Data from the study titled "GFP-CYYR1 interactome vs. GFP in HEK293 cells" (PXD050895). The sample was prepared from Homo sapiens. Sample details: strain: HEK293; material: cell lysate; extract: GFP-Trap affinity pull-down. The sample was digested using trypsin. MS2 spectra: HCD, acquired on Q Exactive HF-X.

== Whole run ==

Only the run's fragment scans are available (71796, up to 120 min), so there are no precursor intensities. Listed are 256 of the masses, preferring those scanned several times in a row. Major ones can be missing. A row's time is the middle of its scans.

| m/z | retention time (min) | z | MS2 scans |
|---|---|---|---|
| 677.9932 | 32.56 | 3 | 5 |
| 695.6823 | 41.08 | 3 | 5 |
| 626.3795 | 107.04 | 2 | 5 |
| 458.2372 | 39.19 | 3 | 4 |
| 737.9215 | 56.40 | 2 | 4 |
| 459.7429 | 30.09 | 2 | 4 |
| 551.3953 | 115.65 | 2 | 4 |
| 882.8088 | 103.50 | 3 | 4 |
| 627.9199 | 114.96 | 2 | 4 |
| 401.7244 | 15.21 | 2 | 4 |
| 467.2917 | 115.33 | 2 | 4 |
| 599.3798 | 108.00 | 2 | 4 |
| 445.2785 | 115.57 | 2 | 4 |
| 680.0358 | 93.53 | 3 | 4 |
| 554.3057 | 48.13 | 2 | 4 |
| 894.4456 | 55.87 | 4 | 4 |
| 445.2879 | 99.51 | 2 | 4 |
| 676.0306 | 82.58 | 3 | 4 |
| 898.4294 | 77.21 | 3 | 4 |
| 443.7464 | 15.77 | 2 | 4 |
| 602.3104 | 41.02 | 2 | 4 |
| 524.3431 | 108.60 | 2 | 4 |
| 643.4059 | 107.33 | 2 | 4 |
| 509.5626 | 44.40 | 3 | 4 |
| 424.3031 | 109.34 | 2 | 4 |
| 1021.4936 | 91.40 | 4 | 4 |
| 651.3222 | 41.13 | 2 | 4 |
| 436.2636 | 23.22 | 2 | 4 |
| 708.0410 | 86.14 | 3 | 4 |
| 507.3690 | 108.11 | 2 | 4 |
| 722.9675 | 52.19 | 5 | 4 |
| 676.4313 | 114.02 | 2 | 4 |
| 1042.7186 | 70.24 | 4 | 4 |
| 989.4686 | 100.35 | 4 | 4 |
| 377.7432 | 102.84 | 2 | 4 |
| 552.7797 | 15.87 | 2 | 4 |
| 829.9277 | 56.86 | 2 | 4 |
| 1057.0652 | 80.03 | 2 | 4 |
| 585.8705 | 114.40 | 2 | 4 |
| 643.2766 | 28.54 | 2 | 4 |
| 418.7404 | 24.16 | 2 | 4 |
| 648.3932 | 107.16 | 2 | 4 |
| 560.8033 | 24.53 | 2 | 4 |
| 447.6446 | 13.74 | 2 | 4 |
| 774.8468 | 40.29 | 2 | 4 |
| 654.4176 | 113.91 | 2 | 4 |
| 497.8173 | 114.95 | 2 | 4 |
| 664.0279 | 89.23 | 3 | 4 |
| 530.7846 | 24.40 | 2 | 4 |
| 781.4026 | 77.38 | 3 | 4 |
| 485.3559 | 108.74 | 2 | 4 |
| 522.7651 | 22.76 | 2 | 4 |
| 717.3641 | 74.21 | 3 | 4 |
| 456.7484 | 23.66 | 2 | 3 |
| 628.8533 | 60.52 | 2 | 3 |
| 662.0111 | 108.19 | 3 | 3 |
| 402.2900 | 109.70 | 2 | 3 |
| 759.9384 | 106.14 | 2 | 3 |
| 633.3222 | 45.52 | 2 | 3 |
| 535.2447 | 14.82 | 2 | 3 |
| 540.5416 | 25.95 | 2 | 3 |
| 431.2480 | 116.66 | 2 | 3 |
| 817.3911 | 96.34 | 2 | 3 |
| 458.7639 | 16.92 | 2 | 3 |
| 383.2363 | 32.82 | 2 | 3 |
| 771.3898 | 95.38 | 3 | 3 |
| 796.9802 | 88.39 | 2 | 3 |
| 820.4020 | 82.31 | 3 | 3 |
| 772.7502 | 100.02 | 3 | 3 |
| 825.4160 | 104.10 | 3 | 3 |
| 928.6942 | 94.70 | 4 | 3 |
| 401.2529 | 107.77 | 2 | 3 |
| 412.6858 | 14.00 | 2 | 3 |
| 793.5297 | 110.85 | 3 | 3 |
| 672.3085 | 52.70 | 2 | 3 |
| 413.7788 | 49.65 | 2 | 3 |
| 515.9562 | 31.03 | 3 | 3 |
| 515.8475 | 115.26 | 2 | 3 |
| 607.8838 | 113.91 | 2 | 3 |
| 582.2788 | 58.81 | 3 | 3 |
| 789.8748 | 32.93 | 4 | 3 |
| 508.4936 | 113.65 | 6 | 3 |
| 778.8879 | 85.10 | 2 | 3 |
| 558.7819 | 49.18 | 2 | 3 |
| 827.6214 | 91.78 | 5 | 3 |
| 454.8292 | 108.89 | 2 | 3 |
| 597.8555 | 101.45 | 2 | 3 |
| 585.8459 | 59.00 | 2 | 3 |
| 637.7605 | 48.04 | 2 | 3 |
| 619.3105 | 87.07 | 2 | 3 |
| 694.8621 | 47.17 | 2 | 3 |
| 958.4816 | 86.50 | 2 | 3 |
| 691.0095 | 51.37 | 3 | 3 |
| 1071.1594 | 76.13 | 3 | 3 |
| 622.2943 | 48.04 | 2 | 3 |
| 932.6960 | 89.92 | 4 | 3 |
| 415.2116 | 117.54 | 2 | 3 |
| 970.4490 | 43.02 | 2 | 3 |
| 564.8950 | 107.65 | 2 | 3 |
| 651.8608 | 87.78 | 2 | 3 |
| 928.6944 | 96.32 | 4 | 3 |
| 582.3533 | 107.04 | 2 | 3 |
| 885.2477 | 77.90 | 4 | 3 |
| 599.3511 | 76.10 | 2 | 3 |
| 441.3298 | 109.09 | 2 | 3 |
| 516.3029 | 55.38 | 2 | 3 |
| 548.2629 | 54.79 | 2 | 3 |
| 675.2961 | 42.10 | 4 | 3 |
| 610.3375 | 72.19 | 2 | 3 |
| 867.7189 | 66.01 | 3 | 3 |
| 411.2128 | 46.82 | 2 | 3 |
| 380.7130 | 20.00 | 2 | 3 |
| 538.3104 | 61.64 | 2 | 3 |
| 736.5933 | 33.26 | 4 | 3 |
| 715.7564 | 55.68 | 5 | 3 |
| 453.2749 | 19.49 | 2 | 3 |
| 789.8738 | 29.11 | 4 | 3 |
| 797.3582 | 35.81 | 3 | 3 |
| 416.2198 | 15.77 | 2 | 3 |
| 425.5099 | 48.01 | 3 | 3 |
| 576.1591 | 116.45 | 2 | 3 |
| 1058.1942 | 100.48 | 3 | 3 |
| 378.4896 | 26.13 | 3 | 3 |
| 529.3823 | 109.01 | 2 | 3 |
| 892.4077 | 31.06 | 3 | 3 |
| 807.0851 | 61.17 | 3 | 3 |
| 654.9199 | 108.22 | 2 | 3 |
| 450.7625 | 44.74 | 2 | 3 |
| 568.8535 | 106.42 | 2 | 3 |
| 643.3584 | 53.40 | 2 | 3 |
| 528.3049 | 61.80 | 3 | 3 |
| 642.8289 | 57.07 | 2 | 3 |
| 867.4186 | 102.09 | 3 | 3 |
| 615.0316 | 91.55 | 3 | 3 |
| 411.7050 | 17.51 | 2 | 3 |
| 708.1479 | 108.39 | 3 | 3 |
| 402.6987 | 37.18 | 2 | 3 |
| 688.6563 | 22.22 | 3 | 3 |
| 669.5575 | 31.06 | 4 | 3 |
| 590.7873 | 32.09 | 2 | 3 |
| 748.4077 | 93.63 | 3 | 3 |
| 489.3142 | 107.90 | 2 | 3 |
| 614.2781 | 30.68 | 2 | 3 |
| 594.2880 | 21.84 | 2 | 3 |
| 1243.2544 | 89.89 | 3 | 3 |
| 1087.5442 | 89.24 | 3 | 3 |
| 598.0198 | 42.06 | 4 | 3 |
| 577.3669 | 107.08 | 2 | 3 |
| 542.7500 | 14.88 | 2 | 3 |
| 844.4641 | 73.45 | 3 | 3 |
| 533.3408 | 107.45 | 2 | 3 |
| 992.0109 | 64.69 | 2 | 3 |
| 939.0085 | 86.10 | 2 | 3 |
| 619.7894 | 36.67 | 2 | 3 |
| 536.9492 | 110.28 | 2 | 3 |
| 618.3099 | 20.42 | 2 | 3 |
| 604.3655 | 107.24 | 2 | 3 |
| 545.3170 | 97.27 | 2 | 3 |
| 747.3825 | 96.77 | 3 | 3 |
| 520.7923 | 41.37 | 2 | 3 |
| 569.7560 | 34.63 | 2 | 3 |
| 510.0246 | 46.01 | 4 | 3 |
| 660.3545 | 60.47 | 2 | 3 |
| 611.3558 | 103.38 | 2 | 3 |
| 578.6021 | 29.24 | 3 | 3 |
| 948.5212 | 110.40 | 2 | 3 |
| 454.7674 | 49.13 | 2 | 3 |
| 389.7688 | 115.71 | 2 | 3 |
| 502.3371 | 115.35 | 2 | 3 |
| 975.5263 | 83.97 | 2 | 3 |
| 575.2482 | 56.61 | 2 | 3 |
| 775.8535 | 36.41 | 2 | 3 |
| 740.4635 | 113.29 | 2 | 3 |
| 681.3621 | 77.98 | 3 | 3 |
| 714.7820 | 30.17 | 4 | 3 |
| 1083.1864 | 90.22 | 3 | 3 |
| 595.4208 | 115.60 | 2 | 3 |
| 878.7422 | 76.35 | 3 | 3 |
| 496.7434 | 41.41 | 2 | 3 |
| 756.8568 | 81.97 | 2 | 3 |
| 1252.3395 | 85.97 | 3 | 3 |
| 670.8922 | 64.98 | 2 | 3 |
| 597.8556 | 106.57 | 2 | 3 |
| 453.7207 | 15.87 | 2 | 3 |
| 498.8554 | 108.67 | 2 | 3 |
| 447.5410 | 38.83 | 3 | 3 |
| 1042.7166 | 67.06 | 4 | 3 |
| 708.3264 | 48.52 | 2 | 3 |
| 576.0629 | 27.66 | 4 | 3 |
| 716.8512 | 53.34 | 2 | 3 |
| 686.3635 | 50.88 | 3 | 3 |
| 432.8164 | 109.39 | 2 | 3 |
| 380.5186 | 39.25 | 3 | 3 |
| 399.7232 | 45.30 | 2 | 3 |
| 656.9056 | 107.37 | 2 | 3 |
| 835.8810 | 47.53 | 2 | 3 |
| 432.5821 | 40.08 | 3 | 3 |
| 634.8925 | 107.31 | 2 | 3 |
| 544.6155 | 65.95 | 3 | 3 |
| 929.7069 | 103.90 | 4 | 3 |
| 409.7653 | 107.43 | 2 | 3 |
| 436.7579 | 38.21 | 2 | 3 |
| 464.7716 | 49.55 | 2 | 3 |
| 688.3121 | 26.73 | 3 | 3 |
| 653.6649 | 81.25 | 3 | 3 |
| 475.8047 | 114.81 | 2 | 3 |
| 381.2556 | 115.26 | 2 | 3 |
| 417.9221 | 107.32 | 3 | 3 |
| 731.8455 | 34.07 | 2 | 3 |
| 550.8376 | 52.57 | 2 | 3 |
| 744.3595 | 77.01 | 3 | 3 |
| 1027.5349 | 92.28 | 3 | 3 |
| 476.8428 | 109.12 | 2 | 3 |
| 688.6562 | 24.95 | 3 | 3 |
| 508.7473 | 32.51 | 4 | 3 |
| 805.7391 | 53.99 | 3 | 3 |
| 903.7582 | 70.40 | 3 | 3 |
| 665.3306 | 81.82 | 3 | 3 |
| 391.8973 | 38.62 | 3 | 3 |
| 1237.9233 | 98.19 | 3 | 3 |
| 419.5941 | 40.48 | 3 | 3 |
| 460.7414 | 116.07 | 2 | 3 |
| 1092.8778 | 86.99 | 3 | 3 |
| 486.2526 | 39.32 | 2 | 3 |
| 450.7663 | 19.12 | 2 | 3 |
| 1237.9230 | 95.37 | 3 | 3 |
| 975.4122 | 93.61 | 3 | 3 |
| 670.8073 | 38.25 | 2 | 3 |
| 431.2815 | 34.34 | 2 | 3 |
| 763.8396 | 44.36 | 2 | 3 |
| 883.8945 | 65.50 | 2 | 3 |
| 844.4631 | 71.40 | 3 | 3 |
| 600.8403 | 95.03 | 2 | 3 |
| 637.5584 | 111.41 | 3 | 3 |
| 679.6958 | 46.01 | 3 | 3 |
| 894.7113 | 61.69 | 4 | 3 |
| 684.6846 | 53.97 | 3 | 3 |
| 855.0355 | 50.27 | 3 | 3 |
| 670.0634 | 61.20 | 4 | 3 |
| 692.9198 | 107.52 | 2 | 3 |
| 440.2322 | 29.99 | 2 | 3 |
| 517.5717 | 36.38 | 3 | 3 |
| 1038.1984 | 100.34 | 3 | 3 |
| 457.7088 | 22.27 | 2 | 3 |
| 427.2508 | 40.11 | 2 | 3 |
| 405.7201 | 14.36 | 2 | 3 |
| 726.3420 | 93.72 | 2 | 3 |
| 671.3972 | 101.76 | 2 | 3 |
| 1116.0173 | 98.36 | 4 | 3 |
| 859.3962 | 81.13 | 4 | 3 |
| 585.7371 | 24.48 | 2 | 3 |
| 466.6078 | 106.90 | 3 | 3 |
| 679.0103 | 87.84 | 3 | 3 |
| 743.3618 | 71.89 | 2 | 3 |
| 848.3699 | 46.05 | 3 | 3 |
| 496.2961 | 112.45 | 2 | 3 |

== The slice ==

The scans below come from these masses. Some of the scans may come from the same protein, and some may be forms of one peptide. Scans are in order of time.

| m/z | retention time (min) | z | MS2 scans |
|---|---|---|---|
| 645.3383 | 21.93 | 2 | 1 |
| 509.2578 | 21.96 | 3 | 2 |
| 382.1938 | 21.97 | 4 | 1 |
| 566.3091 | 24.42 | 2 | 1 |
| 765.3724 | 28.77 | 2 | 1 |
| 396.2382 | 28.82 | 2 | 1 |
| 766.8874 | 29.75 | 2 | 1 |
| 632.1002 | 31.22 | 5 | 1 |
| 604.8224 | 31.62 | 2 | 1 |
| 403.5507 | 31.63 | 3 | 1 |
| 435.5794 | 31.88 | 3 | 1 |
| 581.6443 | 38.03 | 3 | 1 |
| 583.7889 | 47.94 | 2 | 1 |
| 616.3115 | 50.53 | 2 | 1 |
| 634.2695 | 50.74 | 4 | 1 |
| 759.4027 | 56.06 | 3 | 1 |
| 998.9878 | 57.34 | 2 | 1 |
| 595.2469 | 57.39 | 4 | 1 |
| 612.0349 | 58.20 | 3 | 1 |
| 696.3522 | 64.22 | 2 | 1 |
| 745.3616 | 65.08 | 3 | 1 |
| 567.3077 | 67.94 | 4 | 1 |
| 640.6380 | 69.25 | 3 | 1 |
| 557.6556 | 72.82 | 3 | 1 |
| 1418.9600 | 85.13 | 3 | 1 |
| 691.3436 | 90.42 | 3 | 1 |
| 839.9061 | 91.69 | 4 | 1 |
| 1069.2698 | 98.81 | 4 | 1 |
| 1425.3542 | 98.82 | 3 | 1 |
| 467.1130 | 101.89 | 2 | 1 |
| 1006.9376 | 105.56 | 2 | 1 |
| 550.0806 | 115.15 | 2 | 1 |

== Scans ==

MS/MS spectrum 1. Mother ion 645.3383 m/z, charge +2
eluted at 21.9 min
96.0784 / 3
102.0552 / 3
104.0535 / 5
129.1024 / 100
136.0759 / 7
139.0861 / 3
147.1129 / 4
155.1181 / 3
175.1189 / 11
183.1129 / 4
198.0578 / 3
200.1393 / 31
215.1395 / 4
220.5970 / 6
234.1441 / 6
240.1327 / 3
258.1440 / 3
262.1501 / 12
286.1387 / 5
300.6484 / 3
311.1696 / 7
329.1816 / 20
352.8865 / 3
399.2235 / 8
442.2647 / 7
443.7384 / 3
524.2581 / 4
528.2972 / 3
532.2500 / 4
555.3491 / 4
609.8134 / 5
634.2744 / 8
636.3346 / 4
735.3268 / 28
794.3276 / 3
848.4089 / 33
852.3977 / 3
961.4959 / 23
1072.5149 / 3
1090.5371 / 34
Proposed sequence: AKEILTNEESR [0.99]
From: DnaJ homolog subfamily C member 12 (DNAJC12, Q9UKB3)
Fragment annotation:
ion	m/z
y1	175.1189
y2	262.1501
y5	634.2744
y6	735.3268
y7	848.4089
y8	961.4959
y9	1090.5371
y10++	609.8134
b2	200.1393
b3	329.1816
b4	442.2647
b5	555.3491
y9-H2O	1072.5149
b2-NH3	183.1129
b3-H2O	311.1696
precursor-H2O++	636.3346
int. LT	215.1395
int. KE-H2O	240.1327
int. KE	258.1440
immonium E	102.0552

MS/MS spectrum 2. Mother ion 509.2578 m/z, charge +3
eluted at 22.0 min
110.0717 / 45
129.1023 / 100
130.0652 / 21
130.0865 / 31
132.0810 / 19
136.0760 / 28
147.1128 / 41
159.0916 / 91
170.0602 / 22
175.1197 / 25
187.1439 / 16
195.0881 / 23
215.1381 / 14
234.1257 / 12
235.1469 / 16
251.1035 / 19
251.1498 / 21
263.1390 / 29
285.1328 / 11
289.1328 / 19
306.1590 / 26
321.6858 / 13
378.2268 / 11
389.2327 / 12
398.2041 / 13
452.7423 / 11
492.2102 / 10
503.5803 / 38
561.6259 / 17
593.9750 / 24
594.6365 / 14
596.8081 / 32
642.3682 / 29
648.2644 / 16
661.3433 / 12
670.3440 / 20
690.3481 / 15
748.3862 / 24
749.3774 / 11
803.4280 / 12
Proposed sequence: WFHGHLSGKEAEK [0.90]
From: Tyrosine-protein phosphatase non-receptor type 11 (PTPN11, Q06124)
Fragment annotation:
ion	m/z
y1	147.1128
y7	748.3862
y11++	596.8081
y12++	670.3440
y1-H2O	129.1023
y1-NH3	130.0865
a2	306.1590
precursor-NH3+++	503.5803
immonium H	110.0717
immonium W	159.0916

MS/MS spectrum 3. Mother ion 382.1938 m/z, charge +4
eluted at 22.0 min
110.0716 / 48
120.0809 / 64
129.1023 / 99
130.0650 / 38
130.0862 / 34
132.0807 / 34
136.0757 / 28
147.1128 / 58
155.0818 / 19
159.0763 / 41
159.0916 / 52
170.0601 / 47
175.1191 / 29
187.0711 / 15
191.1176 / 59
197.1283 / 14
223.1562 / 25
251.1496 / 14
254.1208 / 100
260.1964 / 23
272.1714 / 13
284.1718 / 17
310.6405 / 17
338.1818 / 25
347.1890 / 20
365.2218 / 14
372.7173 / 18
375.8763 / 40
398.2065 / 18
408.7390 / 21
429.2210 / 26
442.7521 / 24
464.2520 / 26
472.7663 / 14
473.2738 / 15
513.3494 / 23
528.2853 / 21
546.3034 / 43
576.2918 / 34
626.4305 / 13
Proposed sequence: WFHGHLSGKEAEK [0.90]
From: Tyrosine-protein phosphatase non-receptor type 11 (PTPN11, Q06124)
Fragment annotation:
ion	m/z
y1	147.1128
y3	347.1890
y10++	528.2853
y11+++	398.2065
y1-H2O	129.1023
y1-NH3	130.0862
int. HLS	338.1818
immonium H	110.0716
immonium F	120.0809
immonium W	159.0916

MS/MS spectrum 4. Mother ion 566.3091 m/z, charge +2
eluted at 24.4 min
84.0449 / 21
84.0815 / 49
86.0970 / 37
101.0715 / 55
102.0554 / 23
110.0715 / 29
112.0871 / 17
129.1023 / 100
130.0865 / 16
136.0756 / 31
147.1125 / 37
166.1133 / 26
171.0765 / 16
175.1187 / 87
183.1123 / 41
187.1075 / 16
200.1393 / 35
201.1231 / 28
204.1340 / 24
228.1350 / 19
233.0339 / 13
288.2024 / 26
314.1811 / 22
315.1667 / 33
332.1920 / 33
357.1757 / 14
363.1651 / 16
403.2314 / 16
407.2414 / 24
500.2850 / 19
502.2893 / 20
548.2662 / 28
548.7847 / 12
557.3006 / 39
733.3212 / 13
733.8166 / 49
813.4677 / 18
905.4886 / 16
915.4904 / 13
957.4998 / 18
Proposed sequence: SKEAAAAVDIR selected as M+1 [0.60]; LSIEGRSNAGK [0.05]; another sequence or form [0.35]
From: Disco-interacting protein 2 homolog A (DIP2A, Q14689), if the peptide is right
Fragment annotation for the first candidate:
ion	m/z
y1	175.1187
y2	288.2024
y3	403.2314
y9	915.4904
b7++	315.1667
y6-NH3++	314.1811
precursor-NH3++	557.3006
int. AAVD	357.1757
immonium E-H2O	84.0449
immonium K-NH3	84.0815
immonium L/I	86.0970
immonium E	102.0554
immonium R-NH3	112.0871

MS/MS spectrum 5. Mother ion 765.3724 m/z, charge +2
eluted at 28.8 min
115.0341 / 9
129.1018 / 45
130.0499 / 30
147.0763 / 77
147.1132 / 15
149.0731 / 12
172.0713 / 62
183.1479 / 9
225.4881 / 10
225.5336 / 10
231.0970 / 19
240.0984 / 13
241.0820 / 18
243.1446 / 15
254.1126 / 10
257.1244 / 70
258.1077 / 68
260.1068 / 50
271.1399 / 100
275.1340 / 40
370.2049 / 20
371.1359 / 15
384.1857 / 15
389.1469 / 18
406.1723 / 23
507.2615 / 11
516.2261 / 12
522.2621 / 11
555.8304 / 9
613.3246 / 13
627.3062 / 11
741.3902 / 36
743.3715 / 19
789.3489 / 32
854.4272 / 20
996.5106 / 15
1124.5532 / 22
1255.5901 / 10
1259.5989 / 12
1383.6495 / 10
Proposed sequence: NGVVKDQPSAQMQQ [0.99]
From: Isoform Alpha-1 of Mitogen-activated protein kinase 9 (MAPK9, P45984-2) (or a close relative)
Fragment annotation:
ion	m/z
y1	147.0763
y2	275.1340
y3	406.1723
y7	789.3489
y11	1259.5989
b2	172.0713
b3	271.1399
b4	370.2049
b6	613.3246
b7	741.3902
b10	996.5106
b11	1124.5532
b12	1255.5901
b13	1383.6495
y1-NH3	130.0499
y2-H2O	257.1244
y2-NH3	258.1077
y3-NH3	389.1469
b3-NH3	254.1126
a3	243.1446
int. QM	260.1068
int. QPSA	384.1857

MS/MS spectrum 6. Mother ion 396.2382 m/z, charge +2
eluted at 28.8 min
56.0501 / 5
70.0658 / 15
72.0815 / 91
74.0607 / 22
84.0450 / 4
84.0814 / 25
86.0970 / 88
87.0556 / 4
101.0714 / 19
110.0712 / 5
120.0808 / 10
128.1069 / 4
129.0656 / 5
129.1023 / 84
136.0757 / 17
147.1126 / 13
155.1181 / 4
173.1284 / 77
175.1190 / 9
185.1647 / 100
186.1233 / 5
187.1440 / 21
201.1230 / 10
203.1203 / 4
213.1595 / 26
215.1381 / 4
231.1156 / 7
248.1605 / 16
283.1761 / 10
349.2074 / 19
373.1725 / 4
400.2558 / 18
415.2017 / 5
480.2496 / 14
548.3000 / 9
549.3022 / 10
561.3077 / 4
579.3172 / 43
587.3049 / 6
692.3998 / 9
Proposed sequence: VIVMTTK [0.99]
From: Tyrosine-protein phosphatase non-receptor type 11 (PTPN11, Q06124)
Fragment annotation:
ion	m/z
y1	147.1126
y2	248.1605
y3	349.2074
y4	480.2496
y5	579.3172
y6	692.3998
b2	213.1595
y1-H2O	129.1023
y5-H2O	561.3077
a2	185.1647
int. VM-CO	203.1203
int. VM	231.1156
immonium V	72.0815
immonium T	74.0607
immonium K-NH3	84.0814
immonium L/I	86.0970

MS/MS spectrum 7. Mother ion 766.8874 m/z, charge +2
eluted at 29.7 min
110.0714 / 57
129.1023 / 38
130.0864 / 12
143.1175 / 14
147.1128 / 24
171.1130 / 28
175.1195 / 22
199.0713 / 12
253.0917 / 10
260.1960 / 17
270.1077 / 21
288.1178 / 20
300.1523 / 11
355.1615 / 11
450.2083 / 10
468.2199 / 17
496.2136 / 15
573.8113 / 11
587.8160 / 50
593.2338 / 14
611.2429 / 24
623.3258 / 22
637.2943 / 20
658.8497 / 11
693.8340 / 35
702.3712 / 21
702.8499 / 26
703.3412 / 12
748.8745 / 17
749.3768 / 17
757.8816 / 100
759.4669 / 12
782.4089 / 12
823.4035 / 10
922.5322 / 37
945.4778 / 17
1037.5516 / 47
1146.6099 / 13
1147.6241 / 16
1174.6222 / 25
Proposed sequence: ESAAHDYTLRELK [0.99]
From: Tyrosine-protein phosphatase non-receptor type 11 (PTPN11, Q06124)
Fragment annotation:
ion	m/z
y1	147.1128
y2	260.1960
y6	759.4669
y7	922.5322
y8	1037.5516
y9	1174.6222
y9++	587.8160
y10++	623.3258
y11++	658.8497
y12++	702.3712
b3	288.1178
b5	496.2136
b6	611.2429
b11++	637.2943
b12++	693.8340
y1-H2O	129.1023
y1-NH3	130.0864
b2-H2O	199.0713
b3-H2O	270.1077
b6-H2O	593.2338
a5	468.2199
precursor-H2O++	757.8816
int. HD	253.0917
immonium H	110.0714

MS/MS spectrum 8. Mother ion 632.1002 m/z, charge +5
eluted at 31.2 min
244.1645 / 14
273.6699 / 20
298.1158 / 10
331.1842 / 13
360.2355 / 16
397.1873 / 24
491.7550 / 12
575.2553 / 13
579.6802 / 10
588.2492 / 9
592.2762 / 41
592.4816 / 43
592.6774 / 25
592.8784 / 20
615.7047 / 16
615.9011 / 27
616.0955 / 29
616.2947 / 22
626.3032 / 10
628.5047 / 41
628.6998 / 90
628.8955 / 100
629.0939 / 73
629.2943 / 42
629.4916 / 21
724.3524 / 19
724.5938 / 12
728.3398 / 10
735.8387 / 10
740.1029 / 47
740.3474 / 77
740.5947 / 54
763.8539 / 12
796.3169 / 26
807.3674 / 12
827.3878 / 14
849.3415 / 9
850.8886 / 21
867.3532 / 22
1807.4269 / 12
Proposed sequence: unidentified

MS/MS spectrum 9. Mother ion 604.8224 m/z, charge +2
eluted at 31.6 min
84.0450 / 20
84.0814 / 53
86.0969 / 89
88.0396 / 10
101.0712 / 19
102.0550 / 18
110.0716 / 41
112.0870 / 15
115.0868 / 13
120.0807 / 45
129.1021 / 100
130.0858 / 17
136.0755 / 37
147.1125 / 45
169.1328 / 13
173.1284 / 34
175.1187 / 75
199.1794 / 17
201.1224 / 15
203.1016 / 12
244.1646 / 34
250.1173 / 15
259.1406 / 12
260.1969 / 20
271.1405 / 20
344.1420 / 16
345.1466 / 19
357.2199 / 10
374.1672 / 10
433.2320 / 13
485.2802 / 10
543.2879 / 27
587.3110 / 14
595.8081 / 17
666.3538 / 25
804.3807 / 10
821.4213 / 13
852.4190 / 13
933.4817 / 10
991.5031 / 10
Proposed sequence: SLRADYNLTR [0.99]
From: Valine--tRNA ligase (VARS1, P26640)
Fragment annotation:
ion	m/z
y1	175.1187
y5	666.3538
y7	852.4190
b2	201.1224
b3	357.2199
b5	543.2879
b8	933.4817
y2-NH3	259.1406
y4-H2O	485.2802
y8-NH3	991.5031
a2	173.1284
precursor-H2O++	595.8081
immonium L/I	86.0969
immonium D	88.0396
immonium R-NH3	112.0870
immonium Y	136.0755

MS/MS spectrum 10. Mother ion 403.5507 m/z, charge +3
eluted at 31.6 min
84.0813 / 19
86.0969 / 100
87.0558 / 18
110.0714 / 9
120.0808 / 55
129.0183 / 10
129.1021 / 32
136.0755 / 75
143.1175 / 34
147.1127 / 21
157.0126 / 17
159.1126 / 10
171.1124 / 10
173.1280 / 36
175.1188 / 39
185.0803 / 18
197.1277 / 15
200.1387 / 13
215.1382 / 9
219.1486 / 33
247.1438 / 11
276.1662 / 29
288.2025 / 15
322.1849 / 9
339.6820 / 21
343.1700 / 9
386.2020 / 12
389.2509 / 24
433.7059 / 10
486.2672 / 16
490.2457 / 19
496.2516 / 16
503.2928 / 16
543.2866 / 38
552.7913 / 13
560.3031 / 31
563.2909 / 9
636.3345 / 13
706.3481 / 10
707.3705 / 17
Proposed sequence: SLRADYNLTR [0.99]
From: Valine--tRNA ligase (VARS1, P26640)
Fragment annotation:
ion	m/z
y1	175.1188
y2	276.1662
y3	389.2509
y4	503.2928
b5	543.2866
b6	706.3481
y4-NH3	486.2672
y8-NH3++	496.2516
y9-NH3++	552.7913
a2	173.1280
int. LT-H2O	197.1277
int. LT	215.1382
int. RAD	343.1700
immonium L/I	86.0969
immonium N	87.0558
immonium Y	136.0755

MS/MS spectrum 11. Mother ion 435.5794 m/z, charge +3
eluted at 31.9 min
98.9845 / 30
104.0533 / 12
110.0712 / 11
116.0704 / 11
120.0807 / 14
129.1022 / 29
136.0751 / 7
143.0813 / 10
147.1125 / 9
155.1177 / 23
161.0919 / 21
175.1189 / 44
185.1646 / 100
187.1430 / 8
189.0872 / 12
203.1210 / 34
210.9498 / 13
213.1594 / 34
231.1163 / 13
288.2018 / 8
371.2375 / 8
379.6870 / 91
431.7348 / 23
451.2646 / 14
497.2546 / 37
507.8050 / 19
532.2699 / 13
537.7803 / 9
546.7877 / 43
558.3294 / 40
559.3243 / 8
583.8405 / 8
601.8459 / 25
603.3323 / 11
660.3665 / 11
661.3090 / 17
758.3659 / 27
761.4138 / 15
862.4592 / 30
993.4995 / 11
Against scan 6, the neutral mass is about 513.25 Da heavier. The peaks in common include scan 6's b2. Shifted by that mass: scan 6's y1 to 660.3665 (y5 here), y2 to 761.4138 (y6 here), y3 to 862.4592 (y7 here), y4 to 993.4995 (y8 here).
Proposed sequence: VIVMTTKEVER [0.99]
From: Tyrosine-protein phosphatase non-receptor type 11 (PTPN11, Q06124)
Fragment annotation:
ion	m/z
y1	175.1189
y4	532.2699
y5	660.3665
y6	761.4138
y7	862.4592
y7++	431.7348
y8	993.4995
y8++	497.2546
y9++	546.7877
y10++	603.3323
b2	213.1594
y9-H2O++	537.7803
a2	185.1646
int. VM-CO	203.1210
int. VM	231.1163
immonium M	104.0533

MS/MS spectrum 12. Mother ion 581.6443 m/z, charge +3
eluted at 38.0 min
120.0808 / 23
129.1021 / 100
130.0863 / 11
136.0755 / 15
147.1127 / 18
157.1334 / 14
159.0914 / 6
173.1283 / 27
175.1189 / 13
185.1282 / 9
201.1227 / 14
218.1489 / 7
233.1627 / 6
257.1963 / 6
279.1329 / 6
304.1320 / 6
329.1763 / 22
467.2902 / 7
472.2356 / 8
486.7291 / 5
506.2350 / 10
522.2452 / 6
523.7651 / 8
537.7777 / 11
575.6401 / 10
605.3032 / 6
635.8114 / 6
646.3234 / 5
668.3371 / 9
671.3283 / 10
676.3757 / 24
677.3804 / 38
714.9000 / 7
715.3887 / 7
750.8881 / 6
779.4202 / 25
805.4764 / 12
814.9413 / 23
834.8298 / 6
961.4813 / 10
Proposed sequence: FRSDVHTEAVQAALAK [0.99]
From: Disco-interacting protein 2 homolog A (DIP2A, Q14689)
Fragment annotation:
ion	m/z
y1	147.1127
y2	218.1489
b4	506.2350
b5	605.3032
b8++	486.7291
b9++	522.2452
b11++	635.8114
b12++	671.3283
y1-H2O	129.1021
y1-NH3	130.0863
y2-NH3	201.1227
precursor-H2O+++	575.6401
immonium F	120.0808

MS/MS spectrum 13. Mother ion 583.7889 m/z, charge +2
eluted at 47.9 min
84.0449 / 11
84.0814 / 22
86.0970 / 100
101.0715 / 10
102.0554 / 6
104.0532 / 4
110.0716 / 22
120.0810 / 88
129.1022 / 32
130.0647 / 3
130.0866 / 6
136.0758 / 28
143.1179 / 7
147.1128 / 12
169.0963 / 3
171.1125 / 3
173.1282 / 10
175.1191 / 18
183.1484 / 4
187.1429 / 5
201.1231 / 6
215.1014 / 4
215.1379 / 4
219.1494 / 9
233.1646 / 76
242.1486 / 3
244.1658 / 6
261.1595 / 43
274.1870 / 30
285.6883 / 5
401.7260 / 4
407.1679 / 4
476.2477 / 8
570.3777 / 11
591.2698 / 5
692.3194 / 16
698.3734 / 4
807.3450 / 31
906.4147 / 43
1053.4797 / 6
Proposed sequence: LFVDTDSDVR [0.99]
From: Uridine-cytidine kinase 1 (UCK1, Q9HA47)
Fragment annotation:
ion	m/z
y1	175.1191
y2	274.1870
y4	476.2477
y5	591.2698
y6	692.3194
y7	807.3450
y8	906.4147
y9	1053.4797
b2	261.1595
a2	233.1646
int. VD	215.1014
immonium L/I	86.0970
immonium F	120.0810

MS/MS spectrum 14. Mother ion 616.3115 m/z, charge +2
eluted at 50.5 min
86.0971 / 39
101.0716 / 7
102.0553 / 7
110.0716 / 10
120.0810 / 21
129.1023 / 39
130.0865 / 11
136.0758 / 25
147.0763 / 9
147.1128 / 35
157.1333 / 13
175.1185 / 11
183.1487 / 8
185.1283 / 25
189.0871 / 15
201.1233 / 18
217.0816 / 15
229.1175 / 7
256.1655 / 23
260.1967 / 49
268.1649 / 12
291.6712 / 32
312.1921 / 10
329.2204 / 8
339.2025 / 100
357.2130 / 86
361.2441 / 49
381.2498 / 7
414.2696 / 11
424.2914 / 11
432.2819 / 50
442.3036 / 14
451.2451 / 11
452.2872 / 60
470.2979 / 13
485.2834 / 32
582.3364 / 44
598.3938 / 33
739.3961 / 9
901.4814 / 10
Proposed sequence: SEYLQYSLTK [0.90]
From: Transcription termination factor 4, mitochondrial (MTERF4, Q7Z6M4)
Fragment annotation:
ion	m/z
y1	147.1128
y3	361.2441
y6	739.3961
b2	217.0816
y1-H2O	129.1023
y1-NH3	130.0865
a2	189.0871
immonium L/I	86.0971
immonium Q	101.0716
immonium E	102.0553
immonium Y	136.0758

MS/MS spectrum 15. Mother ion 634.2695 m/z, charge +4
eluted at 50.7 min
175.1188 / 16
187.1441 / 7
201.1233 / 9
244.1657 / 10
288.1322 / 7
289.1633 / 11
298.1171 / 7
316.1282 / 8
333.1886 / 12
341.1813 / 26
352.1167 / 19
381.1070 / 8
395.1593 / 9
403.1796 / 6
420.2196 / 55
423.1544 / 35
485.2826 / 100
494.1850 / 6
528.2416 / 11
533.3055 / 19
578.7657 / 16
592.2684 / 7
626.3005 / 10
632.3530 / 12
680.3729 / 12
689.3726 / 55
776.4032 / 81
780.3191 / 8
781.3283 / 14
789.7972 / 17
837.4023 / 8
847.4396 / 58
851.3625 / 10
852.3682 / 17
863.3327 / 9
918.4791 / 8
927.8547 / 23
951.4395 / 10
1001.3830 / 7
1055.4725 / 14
Proposed sequence: RMDYYDSEHHEDFEFISGTR [0.90]
From: Bifunctional 3'-phosphoadenosine 5'-phosphosulfate synthase 1 (PAPSS1, O43252)
Fragment annotation:
ion	m/z
y1	175.1188
y3	333.1886
y4	420.2196
y5	533.3055
y6	680.3729
b3	403.1796
b12++	789.7972
b13++	863.3327
b14++	927.8547
b15++	1001.3830
y10-NH3++	592.2684

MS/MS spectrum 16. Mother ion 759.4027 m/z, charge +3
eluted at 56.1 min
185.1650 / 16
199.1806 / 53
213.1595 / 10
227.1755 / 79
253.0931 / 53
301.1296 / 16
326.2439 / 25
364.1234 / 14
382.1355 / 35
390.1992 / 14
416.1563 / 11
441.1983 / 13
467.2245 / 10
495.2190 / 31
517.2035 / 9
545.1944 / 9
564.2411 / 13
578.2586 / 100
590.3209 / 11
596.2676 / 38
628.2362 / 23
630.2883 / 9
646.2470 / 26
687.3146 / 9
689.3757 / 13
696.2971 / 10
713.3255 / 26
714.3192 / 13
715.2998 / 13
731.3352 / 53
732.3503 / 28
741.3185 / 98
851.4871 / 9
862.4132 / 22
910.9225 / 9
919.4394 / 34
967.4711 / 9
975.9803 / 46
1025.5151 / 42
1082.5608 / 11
Proposed sequence: ILVLNGGYRGNEGTLESINEK [0.90]
From: DNA/RNA-binding protein KIN17 (KIN, O60870)
Fragment annotation:
ion	m/z
y3	390.1992
y5	590.3209
y16++	862.4132
y17++	919.4394
y18++	975.9803
y19++	1025.5151
b2	227.1755
b3	326.2439
y17-NH3++	910.9225
y18-NH3++	967.4711
a2	199.1806

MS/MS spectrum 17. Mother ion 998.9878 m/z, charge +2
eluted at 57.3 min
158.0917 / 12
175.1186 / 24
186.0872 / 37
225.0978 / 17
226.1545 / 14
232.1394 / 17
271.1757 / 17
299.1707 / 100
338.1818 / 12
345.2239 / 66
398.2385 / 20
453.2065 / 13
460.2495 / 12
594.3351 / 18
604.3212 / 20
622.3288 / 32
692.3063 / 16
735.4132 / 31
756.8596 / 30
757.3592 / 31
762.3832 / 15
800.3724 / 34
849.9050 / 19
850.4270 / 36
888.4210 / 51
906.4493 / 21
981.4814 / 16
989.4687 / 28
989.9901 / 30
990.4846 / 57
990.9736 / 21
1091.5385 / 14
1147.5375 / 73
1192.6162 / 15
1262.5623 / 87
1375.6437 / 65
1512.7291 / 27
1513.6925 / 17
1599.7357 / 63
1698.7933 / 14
Proposed sequence: NALVSHLDGTTPVCEDIGR [0.99]
From: Cytochrome b-c1 complex subunit 1, mitochondrial (UQCRC1, P31930)
Fragment annotation:
ion	m/z
y1	175.1186
y2	232.1394
y3	345.2239
y4	460.2495
y6	692.3063
y8	888.4210
y9	989.4687
y11	1147.5375
y12	1262.5623
y13	1375.6437
y14++	756.8596
y15	1599.7357
y15++	800.3724
y16	1698.7933
y16++	849.9050
y17++	906.4493
b2	186.0872
b3	299.1707
b4	398.2385
b6	622.3288
b7	735.4132
b6-H2O	604.3212
b11-H2O	1091.5385
a2	158.0917
a3	271.1757
a6	594.3351
precursor-H2O++	989.9901
int. SH	225.0978
int. SHL	338.1818
int. SHLD	453.2065
y14++ iso1	757.3592
precursor-H2O++ iso1	990.4846

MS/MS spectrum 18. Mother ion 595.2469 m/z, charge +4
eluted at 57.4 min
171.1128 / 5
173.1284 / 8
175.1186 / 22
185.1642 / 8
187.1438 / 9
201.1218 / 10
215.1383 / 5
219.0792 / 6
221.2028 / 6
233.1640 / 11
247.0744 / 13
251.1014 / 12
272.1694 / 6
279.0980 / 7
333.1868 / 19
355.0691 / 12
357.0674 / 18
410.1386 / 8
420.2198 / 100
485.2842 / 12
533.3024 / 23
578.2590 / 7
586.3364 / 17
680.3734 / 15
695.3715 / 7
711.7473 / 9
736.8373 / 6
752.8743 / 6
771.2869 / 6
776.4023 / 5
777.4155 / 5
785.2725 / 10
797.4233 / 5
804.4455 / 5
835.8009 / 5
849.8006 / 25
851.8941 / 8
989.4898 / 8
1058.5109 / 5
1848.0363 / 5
Relative to scan 15, the neutral mass is about 156.09 Da lighter. Shared peaks include that scan's y1, y3, y4, y5 and y6. Moved by the same mass, divided by the ion's charge: that scan's b12++ to 711.7473 (b11++ here), b13++ to 785.2725 (b12++ here), b14++ to 849.8006 (b13++ here).
Proposed sequence: MDYYDSEHHEDFEFISGTR [0.99]
From: Bifunctional 3'-phosphoadenosine 5'-phosphosulfate synthase 1 (PAPSS1, O43252)
Fragment annotation:
ion	m/z
y1	175.1186
y3	333.1868
y4	420.2198
y5	533.3024
y6	680.3734
b2	247.0744
b3	410.1386
b11++	711.7473
b12++	785.2725
b13++	849.8006
a2	219.0792
int. IS-CO	173.1284
int. IS	201.1218
int. DY-CO	251.1014
int. DY	279.0980

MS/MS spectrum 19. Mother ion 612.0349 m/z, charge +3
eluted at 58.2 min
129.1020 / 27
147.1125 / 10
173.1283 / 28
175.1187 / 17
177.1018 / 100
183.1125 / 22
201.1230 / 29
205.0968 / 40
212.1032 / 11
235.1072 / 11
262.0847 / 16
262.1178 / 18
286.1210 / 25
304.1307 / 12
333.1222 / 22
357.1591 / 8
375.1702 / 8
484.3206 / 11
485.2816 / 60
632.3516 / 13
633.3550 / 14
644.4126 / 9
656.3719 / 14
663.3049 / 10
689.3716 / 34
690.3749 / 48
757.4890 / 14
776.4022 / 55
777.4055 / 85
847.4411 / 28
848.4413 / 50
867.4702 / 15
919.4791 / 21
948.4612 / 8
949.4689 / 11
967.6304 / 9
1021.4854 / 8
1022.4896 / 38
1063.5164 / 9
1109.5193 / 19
Proposed sequence: KGQTQIPNPLLKDILR [0.90]
From: Transcription termination factor 4, mitochondrial (MTERF4, Q7Z6M4)
Fragment annotation:
ion	m/z
y1	175.1187
y5	644.4126
y6	757.4890
y8	967.6304
y8++	484.3206
b6	656.3719
b8	867.4702

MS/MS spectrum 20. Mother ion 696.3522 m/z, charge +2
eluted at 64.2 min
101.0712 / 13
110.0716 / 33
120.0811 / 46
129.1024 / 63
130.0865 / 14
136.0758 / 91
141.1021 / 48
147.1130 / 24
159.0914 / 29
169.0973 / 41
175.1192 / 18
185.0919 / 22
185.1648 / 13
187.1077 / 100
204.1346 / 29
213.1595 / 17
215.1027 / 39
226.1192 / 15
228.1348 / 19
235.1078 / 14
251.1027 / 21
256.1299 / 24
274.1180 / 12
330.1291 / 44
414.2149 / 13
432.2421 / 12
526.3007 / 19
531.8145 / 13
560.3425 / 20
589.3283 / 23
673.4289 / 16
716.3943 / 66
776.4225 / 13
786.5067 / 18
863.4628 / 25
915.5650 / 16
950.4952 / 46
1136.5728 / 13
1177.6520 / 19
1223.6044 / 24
Proposed sequence: APSWSFPSNLGTK [0.98]
From: Diphthine methyltransferase (DPH7, Q9BTV6)
Fragment annotation:
ion	m/z
y1	147.1130
y7	716.3943
y8	863.4628
y9	950.4952
y10	1136.5728
y11	1223.6044
b2	169.0973
b3	256.1299
y1-H2O	129.1024
y1-NH3	130.0865
a2	141.1021
a3	228.1348
immonium F	120.0811
immonium W	159.0914

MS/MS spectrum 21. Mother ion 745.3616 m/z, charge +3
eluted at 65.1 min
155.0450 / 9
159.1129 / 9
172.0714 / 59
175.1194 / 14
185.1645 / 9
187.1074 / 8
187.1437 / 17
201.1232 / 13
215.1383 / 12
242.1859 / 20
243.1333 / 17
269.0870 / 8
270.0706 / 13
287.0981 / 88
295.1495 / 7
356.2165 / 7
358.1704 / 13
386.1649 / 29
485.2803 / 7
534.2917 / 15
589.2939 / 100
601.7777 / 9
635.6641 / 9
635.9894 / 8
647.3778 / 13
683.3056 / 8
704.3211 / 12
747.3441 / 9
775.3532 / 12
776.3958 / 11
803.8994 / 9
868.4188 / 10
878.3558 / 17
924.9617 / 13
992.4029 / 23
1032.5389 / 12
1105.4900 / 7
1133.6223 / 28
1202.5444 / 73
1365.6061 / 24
Proposed sequence: NGDVIELKYPLNCADPTSER [0.99]
From: Tyrosine-protein phosphatase non-receptor type 11 (PTPN11, Q06124)
Fragment annotation:
ion	m/z
y1	175.1194
y5	589.2939
y5++	295.1495
y6	704.3211
y7	775.3532
y8	878.3558
y9	992.4029
y10	1105.4900
y11	1202.5444
y11++	601.7777
y12	1365.6061
y12++	683.3056
y13++	747.3441
y14++	803.8994
y15++	868.4188
y16++	924.9617
b2	172.0714
b3	287.0981
b4	386.1649
b9	1032.5389
b2-NH3	155.0450
b3-H2O	269.0870
b3-NH3	270.0706
a4	358.1704
int. IE-CO	215.1383
int. LK	242.1859
int. IE	243.1333
int. IEL	356.2165
int. ELKY	534.2917

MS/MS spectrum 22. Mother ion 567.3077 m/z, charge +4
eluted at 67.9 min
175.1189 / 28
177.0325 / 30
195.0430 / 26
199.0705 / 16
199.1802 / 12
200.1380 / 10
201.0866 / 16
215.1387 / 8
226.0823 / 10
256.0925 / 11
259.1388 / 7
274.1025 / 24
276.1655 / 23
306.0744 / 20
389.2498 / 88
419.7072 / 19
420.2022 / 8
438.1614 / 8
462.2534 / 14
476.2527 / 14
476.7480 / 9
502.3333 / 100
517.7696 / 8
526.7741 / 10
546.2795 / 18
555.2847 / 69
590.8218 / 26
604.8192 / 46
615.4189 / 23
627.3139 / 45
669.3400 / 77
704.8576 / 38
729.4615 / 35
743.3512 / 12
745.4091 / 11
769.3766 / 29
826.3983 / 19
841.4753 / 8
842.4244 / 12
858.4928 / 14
Proposed sequence: RWFHPNITGVEAENLLLTR [0.99]
From: Tyrosine-protein phosphatase non-receptor type 11 (PTPN11, Q06124)
Fragment annotation:
ion	m/z
y1	175.1189
y2	276.1655
y3	389.2498
y4	502.3333
y5	615.4189
y6	729.4615
b4	627.3139
b6++	419.7072
b7++	476.2527
b8++	526.7741
b9++	555.2847
b10++	604.8192
b11++	669.3400
b12++	704.8576
b13++	769.3766
b14++	826.3983
y2-NH3	259.1388
y7-NH3	841.4753
b8-H2O++	517.7696
b9-H2O++	546.2795
int. EA	201.0866
int. IT	215.1387

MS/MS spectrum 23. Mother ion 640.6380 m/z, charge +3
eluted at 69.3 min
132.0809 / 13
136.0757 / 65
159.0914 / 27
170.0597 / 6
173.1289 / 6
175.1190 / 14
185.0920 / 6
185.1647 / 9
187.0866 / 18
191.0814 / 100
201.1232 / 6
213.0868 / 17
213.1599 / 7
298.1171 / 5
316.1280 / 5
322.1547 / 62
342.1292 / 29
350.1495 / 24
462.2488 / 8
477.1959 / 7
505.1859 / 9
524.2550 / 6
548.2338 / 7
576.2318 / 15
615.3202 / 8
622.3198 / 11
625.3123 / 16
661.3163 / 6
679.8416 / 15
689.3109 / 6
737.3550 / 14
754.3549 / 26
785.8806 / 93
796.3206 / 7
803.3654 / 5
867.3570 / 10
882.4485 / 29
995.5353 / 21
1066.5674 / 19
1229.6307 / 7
Proposed sequence: YWPDEYALKEYGVMR [0.98]
From: Tyrosine-protein phosphatase non-receptor type 11 (PTPN11, Q06124)
Fragment annotation:
ion	m/z
y1	175.1190
y4	462.2488
y5	625.3123
y6	754.3549
y7	882.4485
y8	995.5353
y9	1066.5674
y10	1229.6307
y10++	615.3202
y11++	679.8416
y12++	737.3550
y13++	785.8806
y13+++	524.2550
b2	350.1495
a2	322.1547
int. PD-CO	185.0920
int. PD	213.0868
int. PDE	342.1292
int. PDEYA	576.2318
int. PDEYAL	689.3109
immonium Y	136.0757
immonium W	159.0914

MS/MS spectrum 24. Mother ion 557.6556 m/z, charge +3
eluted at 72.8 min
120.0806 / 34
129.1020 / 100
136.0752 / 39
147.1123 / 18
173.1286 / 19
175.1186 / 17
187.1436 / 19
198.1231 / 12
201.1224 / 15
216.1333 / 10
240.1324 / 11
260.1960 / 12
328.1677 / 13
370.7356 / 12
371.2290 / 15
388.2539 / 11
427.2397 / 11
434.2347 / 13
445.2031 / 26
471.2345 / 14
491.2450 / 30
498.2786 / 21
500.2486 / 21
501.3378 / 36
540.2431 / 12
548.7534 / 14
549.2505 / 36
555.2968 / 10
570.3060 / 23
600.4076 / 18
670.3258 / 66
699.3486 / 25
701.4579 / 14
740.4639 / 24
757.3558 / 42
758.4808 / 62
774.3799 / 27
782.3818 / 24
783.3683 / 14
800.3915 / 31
Proposed sequence: KNPMVETLGTVLQLK [0.99]
From: Tyrosine-protein phosphatase non-receptor type 11 (PTPN11, Q06124)
Fragment annotation:
ion	m/z
y1	147.1123
y2	260.1960
y3	388.2539
y4	501.3378
y5	600.4076
y6	701.4579
y7	758.4808
b4	471.2345
b5	570.3060
b6	699.3486
b7	800.3915
y1-H2O	129.1020
y3-NH3	371.2290
y7-H2O	740.4639
y7-H2O++	370.7356
b7-H2O	782.3818
b7-NH3	783.3683
int. PMV	328.1677

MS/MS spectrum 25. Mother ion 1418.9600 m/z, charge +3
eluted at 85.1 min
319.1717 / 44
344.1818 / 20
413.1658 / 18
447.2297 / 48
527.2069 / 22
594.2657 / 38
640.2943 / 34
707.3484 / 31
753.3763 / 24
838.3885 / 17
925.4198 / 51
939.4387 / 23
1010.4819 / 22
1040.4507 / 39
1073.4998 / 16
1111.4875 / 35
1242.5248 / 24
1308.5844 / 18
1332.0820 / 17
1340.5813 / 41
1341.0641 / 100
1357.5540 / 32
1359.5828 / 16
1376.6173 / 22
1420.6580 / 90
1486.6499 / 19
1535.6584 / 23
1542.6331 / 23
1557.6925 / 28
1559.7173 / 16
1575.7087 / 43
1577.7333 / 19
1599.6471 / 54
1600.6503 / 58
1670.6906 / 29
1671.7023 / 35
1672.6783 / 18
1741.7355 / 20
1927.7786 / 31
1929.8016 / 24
Proposed sequence: none found

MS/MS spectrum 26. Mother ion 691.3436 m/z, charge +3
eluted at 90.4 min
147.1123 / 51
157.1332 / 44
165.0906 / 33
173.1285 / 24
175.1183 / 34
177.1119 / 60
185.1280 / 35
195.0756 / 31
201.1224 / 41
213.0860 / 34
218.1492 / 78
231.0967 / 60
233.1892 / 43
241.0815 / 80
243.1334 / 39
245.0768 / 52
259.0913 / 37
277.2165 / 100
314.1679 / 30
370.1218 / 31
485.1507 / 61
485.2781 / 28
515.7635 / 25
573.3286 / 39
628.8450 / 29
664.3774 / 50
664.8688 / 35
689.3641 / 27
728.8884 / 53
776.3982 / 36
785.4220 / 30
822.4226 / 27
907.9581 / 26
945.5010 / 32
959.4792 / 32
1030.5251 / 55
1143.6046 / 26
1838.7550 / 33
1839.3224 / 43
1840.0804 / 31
Proposed sequence: EEEDLEALIAHFQTLDAK [0.99]
From: Kelch domain-containing protein 4 (KLHDC4, Q8TBB5)
Fragment annotation:
ion	m/z
y1	147.1123
y2	218.1492
y7	822.4226
y8	959.4792
y9	1030.5251
y9++	515.7635
y10	1143.6046
y11++	628.8450
y12++	664.3774
y13++	728.8884
y14++	785.4220
b2	259.0913
y2-NH3	201.1224
b2-H2O	241.0815
b3-H2O	370.1218
b4-H2O	485.1507
a2	231.0967
int. AL-CO	157.1332
int. AL	185.1280
int. LE	243.1334
int. ED	245.0768
int. LEA	314.1679

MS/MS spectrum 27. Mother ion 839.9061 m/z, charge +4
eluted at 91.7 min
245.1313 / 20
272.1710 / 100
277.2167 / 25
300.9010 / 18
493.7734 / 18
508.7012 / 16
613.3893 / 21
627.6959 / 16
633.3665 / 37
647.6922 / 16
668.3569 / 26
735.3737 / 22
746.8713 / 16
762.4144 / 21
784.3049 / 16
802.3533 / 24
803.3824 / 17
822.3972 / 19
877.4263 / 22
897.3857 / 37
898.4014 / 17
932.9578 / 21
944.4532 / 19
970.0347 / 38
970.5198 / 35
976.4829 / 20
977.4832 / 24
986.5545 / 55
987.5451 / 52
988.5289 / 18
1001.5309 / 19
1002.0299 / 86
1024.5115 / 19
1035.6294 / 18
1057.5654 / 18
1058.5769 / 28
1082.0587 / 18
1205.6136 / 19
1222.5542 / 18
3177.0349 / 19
Proposed sequence: SELDVGNFAEEFTRLEPVYSPPGSPPPGDPR [0.60]; another sequence or form [0.40]
From: Ribosomal protein S6 kinase alpha-4 (RPS6KA4, O75676), if the peptide is right
Fragment annotation:
ion	m/z
y2	272.1710
y7	735.3737
y8	822.3972
y10	976.4829

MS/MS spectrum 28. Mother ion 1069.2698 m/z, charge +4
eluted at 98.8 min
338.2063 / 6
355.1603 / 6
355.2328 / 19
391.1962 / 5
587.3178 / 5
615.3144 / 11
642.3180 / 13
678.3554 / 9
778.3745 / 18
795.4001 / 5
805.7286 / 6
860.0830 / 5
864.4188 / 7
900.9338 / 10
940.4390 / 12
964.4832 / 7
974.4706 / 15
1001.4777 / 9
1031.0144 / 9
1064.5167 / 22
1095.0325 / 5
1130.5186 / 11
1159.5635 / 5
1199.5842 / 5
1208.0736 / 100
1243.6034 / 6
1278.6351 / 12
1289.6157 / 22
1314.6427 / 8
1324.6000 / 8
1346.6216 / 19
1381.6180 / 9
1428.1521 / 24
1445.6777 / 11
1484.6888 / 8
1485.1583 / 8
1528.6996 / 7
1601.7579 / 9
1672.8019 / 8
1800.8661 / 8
Proposed sequence: RLQEDPPAGVSGAPSENNIMVWNAVIFGPEGTPFEDGTFK [0.60]; another sequence or form [0.40]
From: Ubiquitin-conjugating enzyme E2 A (UBE2A, P49459), if the peptide is right
Fragment annotation:
ion	m/z
y8	940.4390
y12	1324.6000
y13	1381.6180
y14	1528.6996
b5	642.3180
b9	964.4832
b13	1278.6351
b15-NH3	1445.6777

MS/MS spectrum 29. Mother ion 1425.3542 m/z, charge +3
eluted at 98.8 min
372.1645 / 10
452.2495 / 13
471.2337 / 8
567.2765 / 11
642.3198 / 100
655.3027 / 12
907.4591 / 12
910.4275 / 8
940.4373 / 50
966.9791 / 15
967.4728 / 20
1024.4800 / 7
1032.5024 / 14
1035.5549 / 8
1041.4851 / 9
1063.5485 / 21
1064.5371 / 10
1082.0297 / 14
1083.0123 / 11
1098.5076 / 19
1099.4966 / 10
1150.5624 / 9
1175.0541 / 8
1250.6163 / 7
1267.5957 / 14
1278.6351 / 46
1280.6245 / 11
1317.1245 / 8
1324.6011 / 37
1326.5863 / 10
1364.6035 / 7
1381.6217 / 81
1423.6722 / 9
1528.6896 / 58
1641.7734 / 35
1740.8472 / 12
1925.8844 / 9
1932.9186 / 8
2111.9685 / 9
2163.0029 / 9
Proposed sequence: RLQEDPPAGVSGAPSENNIMVWNAVIFGPEGTPFEDGTFK [0.99]
From: Ubiquitin-conjugating enzyme E2 A (UBE2A, P49459)
Fragment annotation:
ion	m/z
y4	452.2495
y5	567.2765
y8	940.4373
y9	1041.4851
y10	1098.5076
y12	1324.6011
y13	1381.6217
y14	1528.6896
y15	1641.7734
y16	1740.8472
y19	2111.9685
b5	642.3198
b8	907.4591
b10	1063.5485
b11	1150.5624
b13	1278.6351
b18++	910.4275
b19	1932.9186
b19++	966.9791
b20++	1032.5024
b21++	1082.0297
b22++	1175.0541
b24++	1267.5957
b25++	1317.1245
y13-NH3	1364.6035
a10	1035.5549
int. WNA	372.1645
int. VWNA	471.2337
int. PSENNI	655.3027
b19++ iso1	967.4728

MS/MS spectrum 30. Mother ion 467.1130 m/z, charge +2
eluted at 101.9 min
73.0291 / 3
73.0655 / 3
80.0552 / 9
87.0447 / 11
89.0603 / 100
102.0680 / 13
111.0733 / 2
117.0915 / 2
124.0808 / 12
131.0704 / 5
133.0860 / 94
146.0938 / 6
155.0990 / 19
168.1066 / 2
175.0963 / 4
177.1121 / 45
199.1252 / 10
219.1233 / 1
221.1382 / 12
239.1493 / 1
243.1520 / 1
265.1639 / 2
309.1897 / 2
Proposed sequence: unassigned

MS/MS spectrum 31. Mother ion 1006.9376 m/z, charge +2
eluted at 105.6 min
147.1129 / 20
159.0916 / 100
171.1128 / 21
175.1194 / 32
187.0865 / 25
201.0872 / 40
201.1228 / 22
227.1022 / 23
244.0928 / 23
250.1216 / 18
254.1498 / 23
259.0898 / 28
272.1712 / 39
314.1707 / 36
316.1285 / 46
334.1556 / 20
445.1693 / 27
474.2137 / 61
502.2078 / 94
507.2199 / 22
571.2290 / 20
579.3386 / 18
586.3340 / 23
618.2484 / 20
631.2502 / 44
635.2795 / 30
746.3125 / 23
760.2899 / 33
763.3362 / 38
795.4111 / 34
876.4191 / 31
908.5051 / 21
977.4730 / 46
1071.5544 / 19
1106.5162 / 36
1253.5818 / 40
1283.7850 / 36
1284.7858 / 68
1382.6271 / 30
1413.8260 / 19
Proposed sequence: (pyro)-QGFWEEFETLQQQECK [0.99]
From: Tyrosine-protein phosphatase non-receptor type 11 (PTPN11, Q06124)
Fragment annotation:
ion	m/z
y1	147.1129
y2	250.1216
y4	507.2199
y5	635.2795
y6	763.3362
y7	876.4191
y8	977.4730
y9	1106.5162
y10	1253.5818
y11	1382.6271
b3	316.1285
b4	502.2078
b5	631.2502
b6	760.2899
y5-NH3	618.2484
y6-NH3	746.3125
a4	474.2137
int. EE	259.0898
int. FW	334.1556
int. WEE	445.1693
immonium W	159.0916

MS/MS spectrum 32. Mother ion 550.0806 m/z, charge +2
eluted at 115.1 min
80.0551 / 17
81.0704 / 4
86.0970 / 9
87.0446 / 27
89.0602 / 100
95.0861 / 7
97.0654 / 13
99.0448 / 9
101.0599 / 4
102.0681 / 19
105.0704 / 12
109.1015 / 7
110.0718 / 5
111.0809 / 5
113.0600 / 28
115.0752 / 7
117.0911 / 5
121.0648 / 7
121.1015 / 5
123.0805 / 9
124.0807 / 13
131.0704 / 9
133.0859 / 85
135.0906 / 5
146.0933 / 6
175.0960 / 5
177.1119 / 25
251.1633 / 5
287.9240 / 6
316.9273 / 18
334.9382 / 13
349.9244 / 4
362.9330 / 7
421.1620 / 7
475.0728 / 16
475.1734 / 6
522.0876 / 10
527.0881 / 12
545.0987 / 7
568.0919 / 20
Proposed sequence: not identified

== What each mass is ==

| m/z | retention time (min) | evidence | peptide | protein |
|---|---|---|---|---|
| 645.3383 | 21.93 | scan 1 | AKEILTNEESR | DNAJC12 |
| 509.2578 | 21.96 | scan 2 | WFHGHLSGKEAEK | PTPN11 |
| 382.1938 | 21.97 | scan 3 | WFHGHLSGKEAEK | PTPN11 |
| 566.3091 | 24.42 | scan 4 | SKEAAAAVDIR selected as M+1 (uncertain) | DIP2A, if the peptide is right |
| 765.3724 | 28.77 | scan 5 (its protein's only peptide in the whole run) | NGVVKDQPSAQMQQ | MAPK9 (or a close relative) (rests on one peptide) |
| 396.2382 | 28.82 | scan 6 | VIVMTTK | PTPN11 |
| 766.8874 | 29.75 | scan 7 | ESAAHDYTLRELK | PTPN11 |
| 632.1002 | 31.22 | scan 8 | unknown | - |
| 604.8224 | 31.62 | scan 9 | SLRADYNLTR | VARS1 |
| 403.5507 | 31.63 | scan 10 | SLRADYNLTR | VARS1 |
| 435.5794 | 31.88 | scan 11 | VIVMTTKEVER | PTPN11 |
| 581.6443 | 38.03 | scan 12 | FRSDVHTEAVQAALAK | DIP2A |
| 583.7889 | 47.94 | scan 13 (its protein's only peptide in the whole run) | LFVDTDSDVR | UCK1 (rests on one peptide) |
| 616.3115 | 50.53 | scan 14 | SEYLQYSLTK | MTERF4 |
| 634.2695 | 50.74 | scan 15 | RMDYYDSEHHEDFEFISGTR | PAPSS1 |
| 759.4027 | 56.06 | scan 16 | ILVLNGGYRGNEGTLESINEK | KIN |
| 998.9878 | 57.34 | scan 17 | NALVSHLDGTTPVCEDIGR | UQCRC1 |
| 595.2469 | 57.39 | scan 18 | MDYYDSEHHEDFEFISGTR | PAPSS1 |
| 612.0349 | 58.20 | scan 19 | KGQTQIPNPLLKDILR | MTERF4 |
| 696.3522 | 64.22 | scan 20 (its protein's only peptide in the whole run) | APSWSFPSNLGTK | DPH7 (rests on one peptide) |
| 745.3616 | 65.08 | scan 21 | NGDVIELKYPLNCADPTSER | PTPN11 |
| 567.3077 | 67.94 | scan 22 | RWFHPNITGVEAENLLLTR | PTPN11 |
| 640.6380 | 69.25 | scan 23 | YWPDEYALKEYGVMR | PTPN11 |
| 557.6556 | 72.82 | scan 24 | KNPMVETLGTVLQLK | PTPN11 |
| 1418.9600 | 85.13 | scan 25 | unknown | - |
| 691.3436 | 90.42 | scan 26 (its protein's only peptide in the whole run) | EEEDLEALIAHFQTLDAK | KLHDC4 (rests on one peptide) |
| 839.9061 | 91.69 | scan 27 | SELDVGNFAEEFTRLEPVYSPPGSPPPGDPR (uncertain) | RPS6KA4, if the peptide is right |
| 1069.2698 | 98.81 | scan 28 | RLQEDPPAGVSGAPSENNIMVWNAVIFGPEGTPFEDGTFK (uncertain) | UBE2A, if the peptide is right |
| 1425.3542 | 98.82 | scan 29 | RLQEDPPAGVSGAPSENNIMVWNAVIFGPEGTPFEDGTFK | UBE2A |
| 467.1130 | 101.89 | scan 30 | unknown | - |
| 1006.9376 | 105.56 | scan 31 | (pyro)-QGFWEEFETLQQQECK | PTPN11 |
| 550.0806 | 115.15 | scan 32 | unknown | - |

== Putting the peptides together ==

- Scans 2, 3, 6, 7, 11, 21, 22, 23, 24 and 31: 9 peptides of Tyrosine-protein phosphatase non-receptor type 11 (PTPN11, Q06124). These scans cover residues 5-23, 92-124, 199-213, 245-260, 352-362, 370-384 and 390-402 of its 593 residues.
- Scans 14 and 19: 2 peptides of Transcription termination factor 4, mitochondrial (MTERF4, Q7Z6M4). These scans cover residues 251-260 and 280-295 of its 381 residues.
- Scans 15 and 18: 2 peptides of Bifunctional 3'-phosphoadenosine 5'-phosphosulfate synthase 1 (PAPSS1, O43252). These scans cover residues 571-590 of its 624 residues.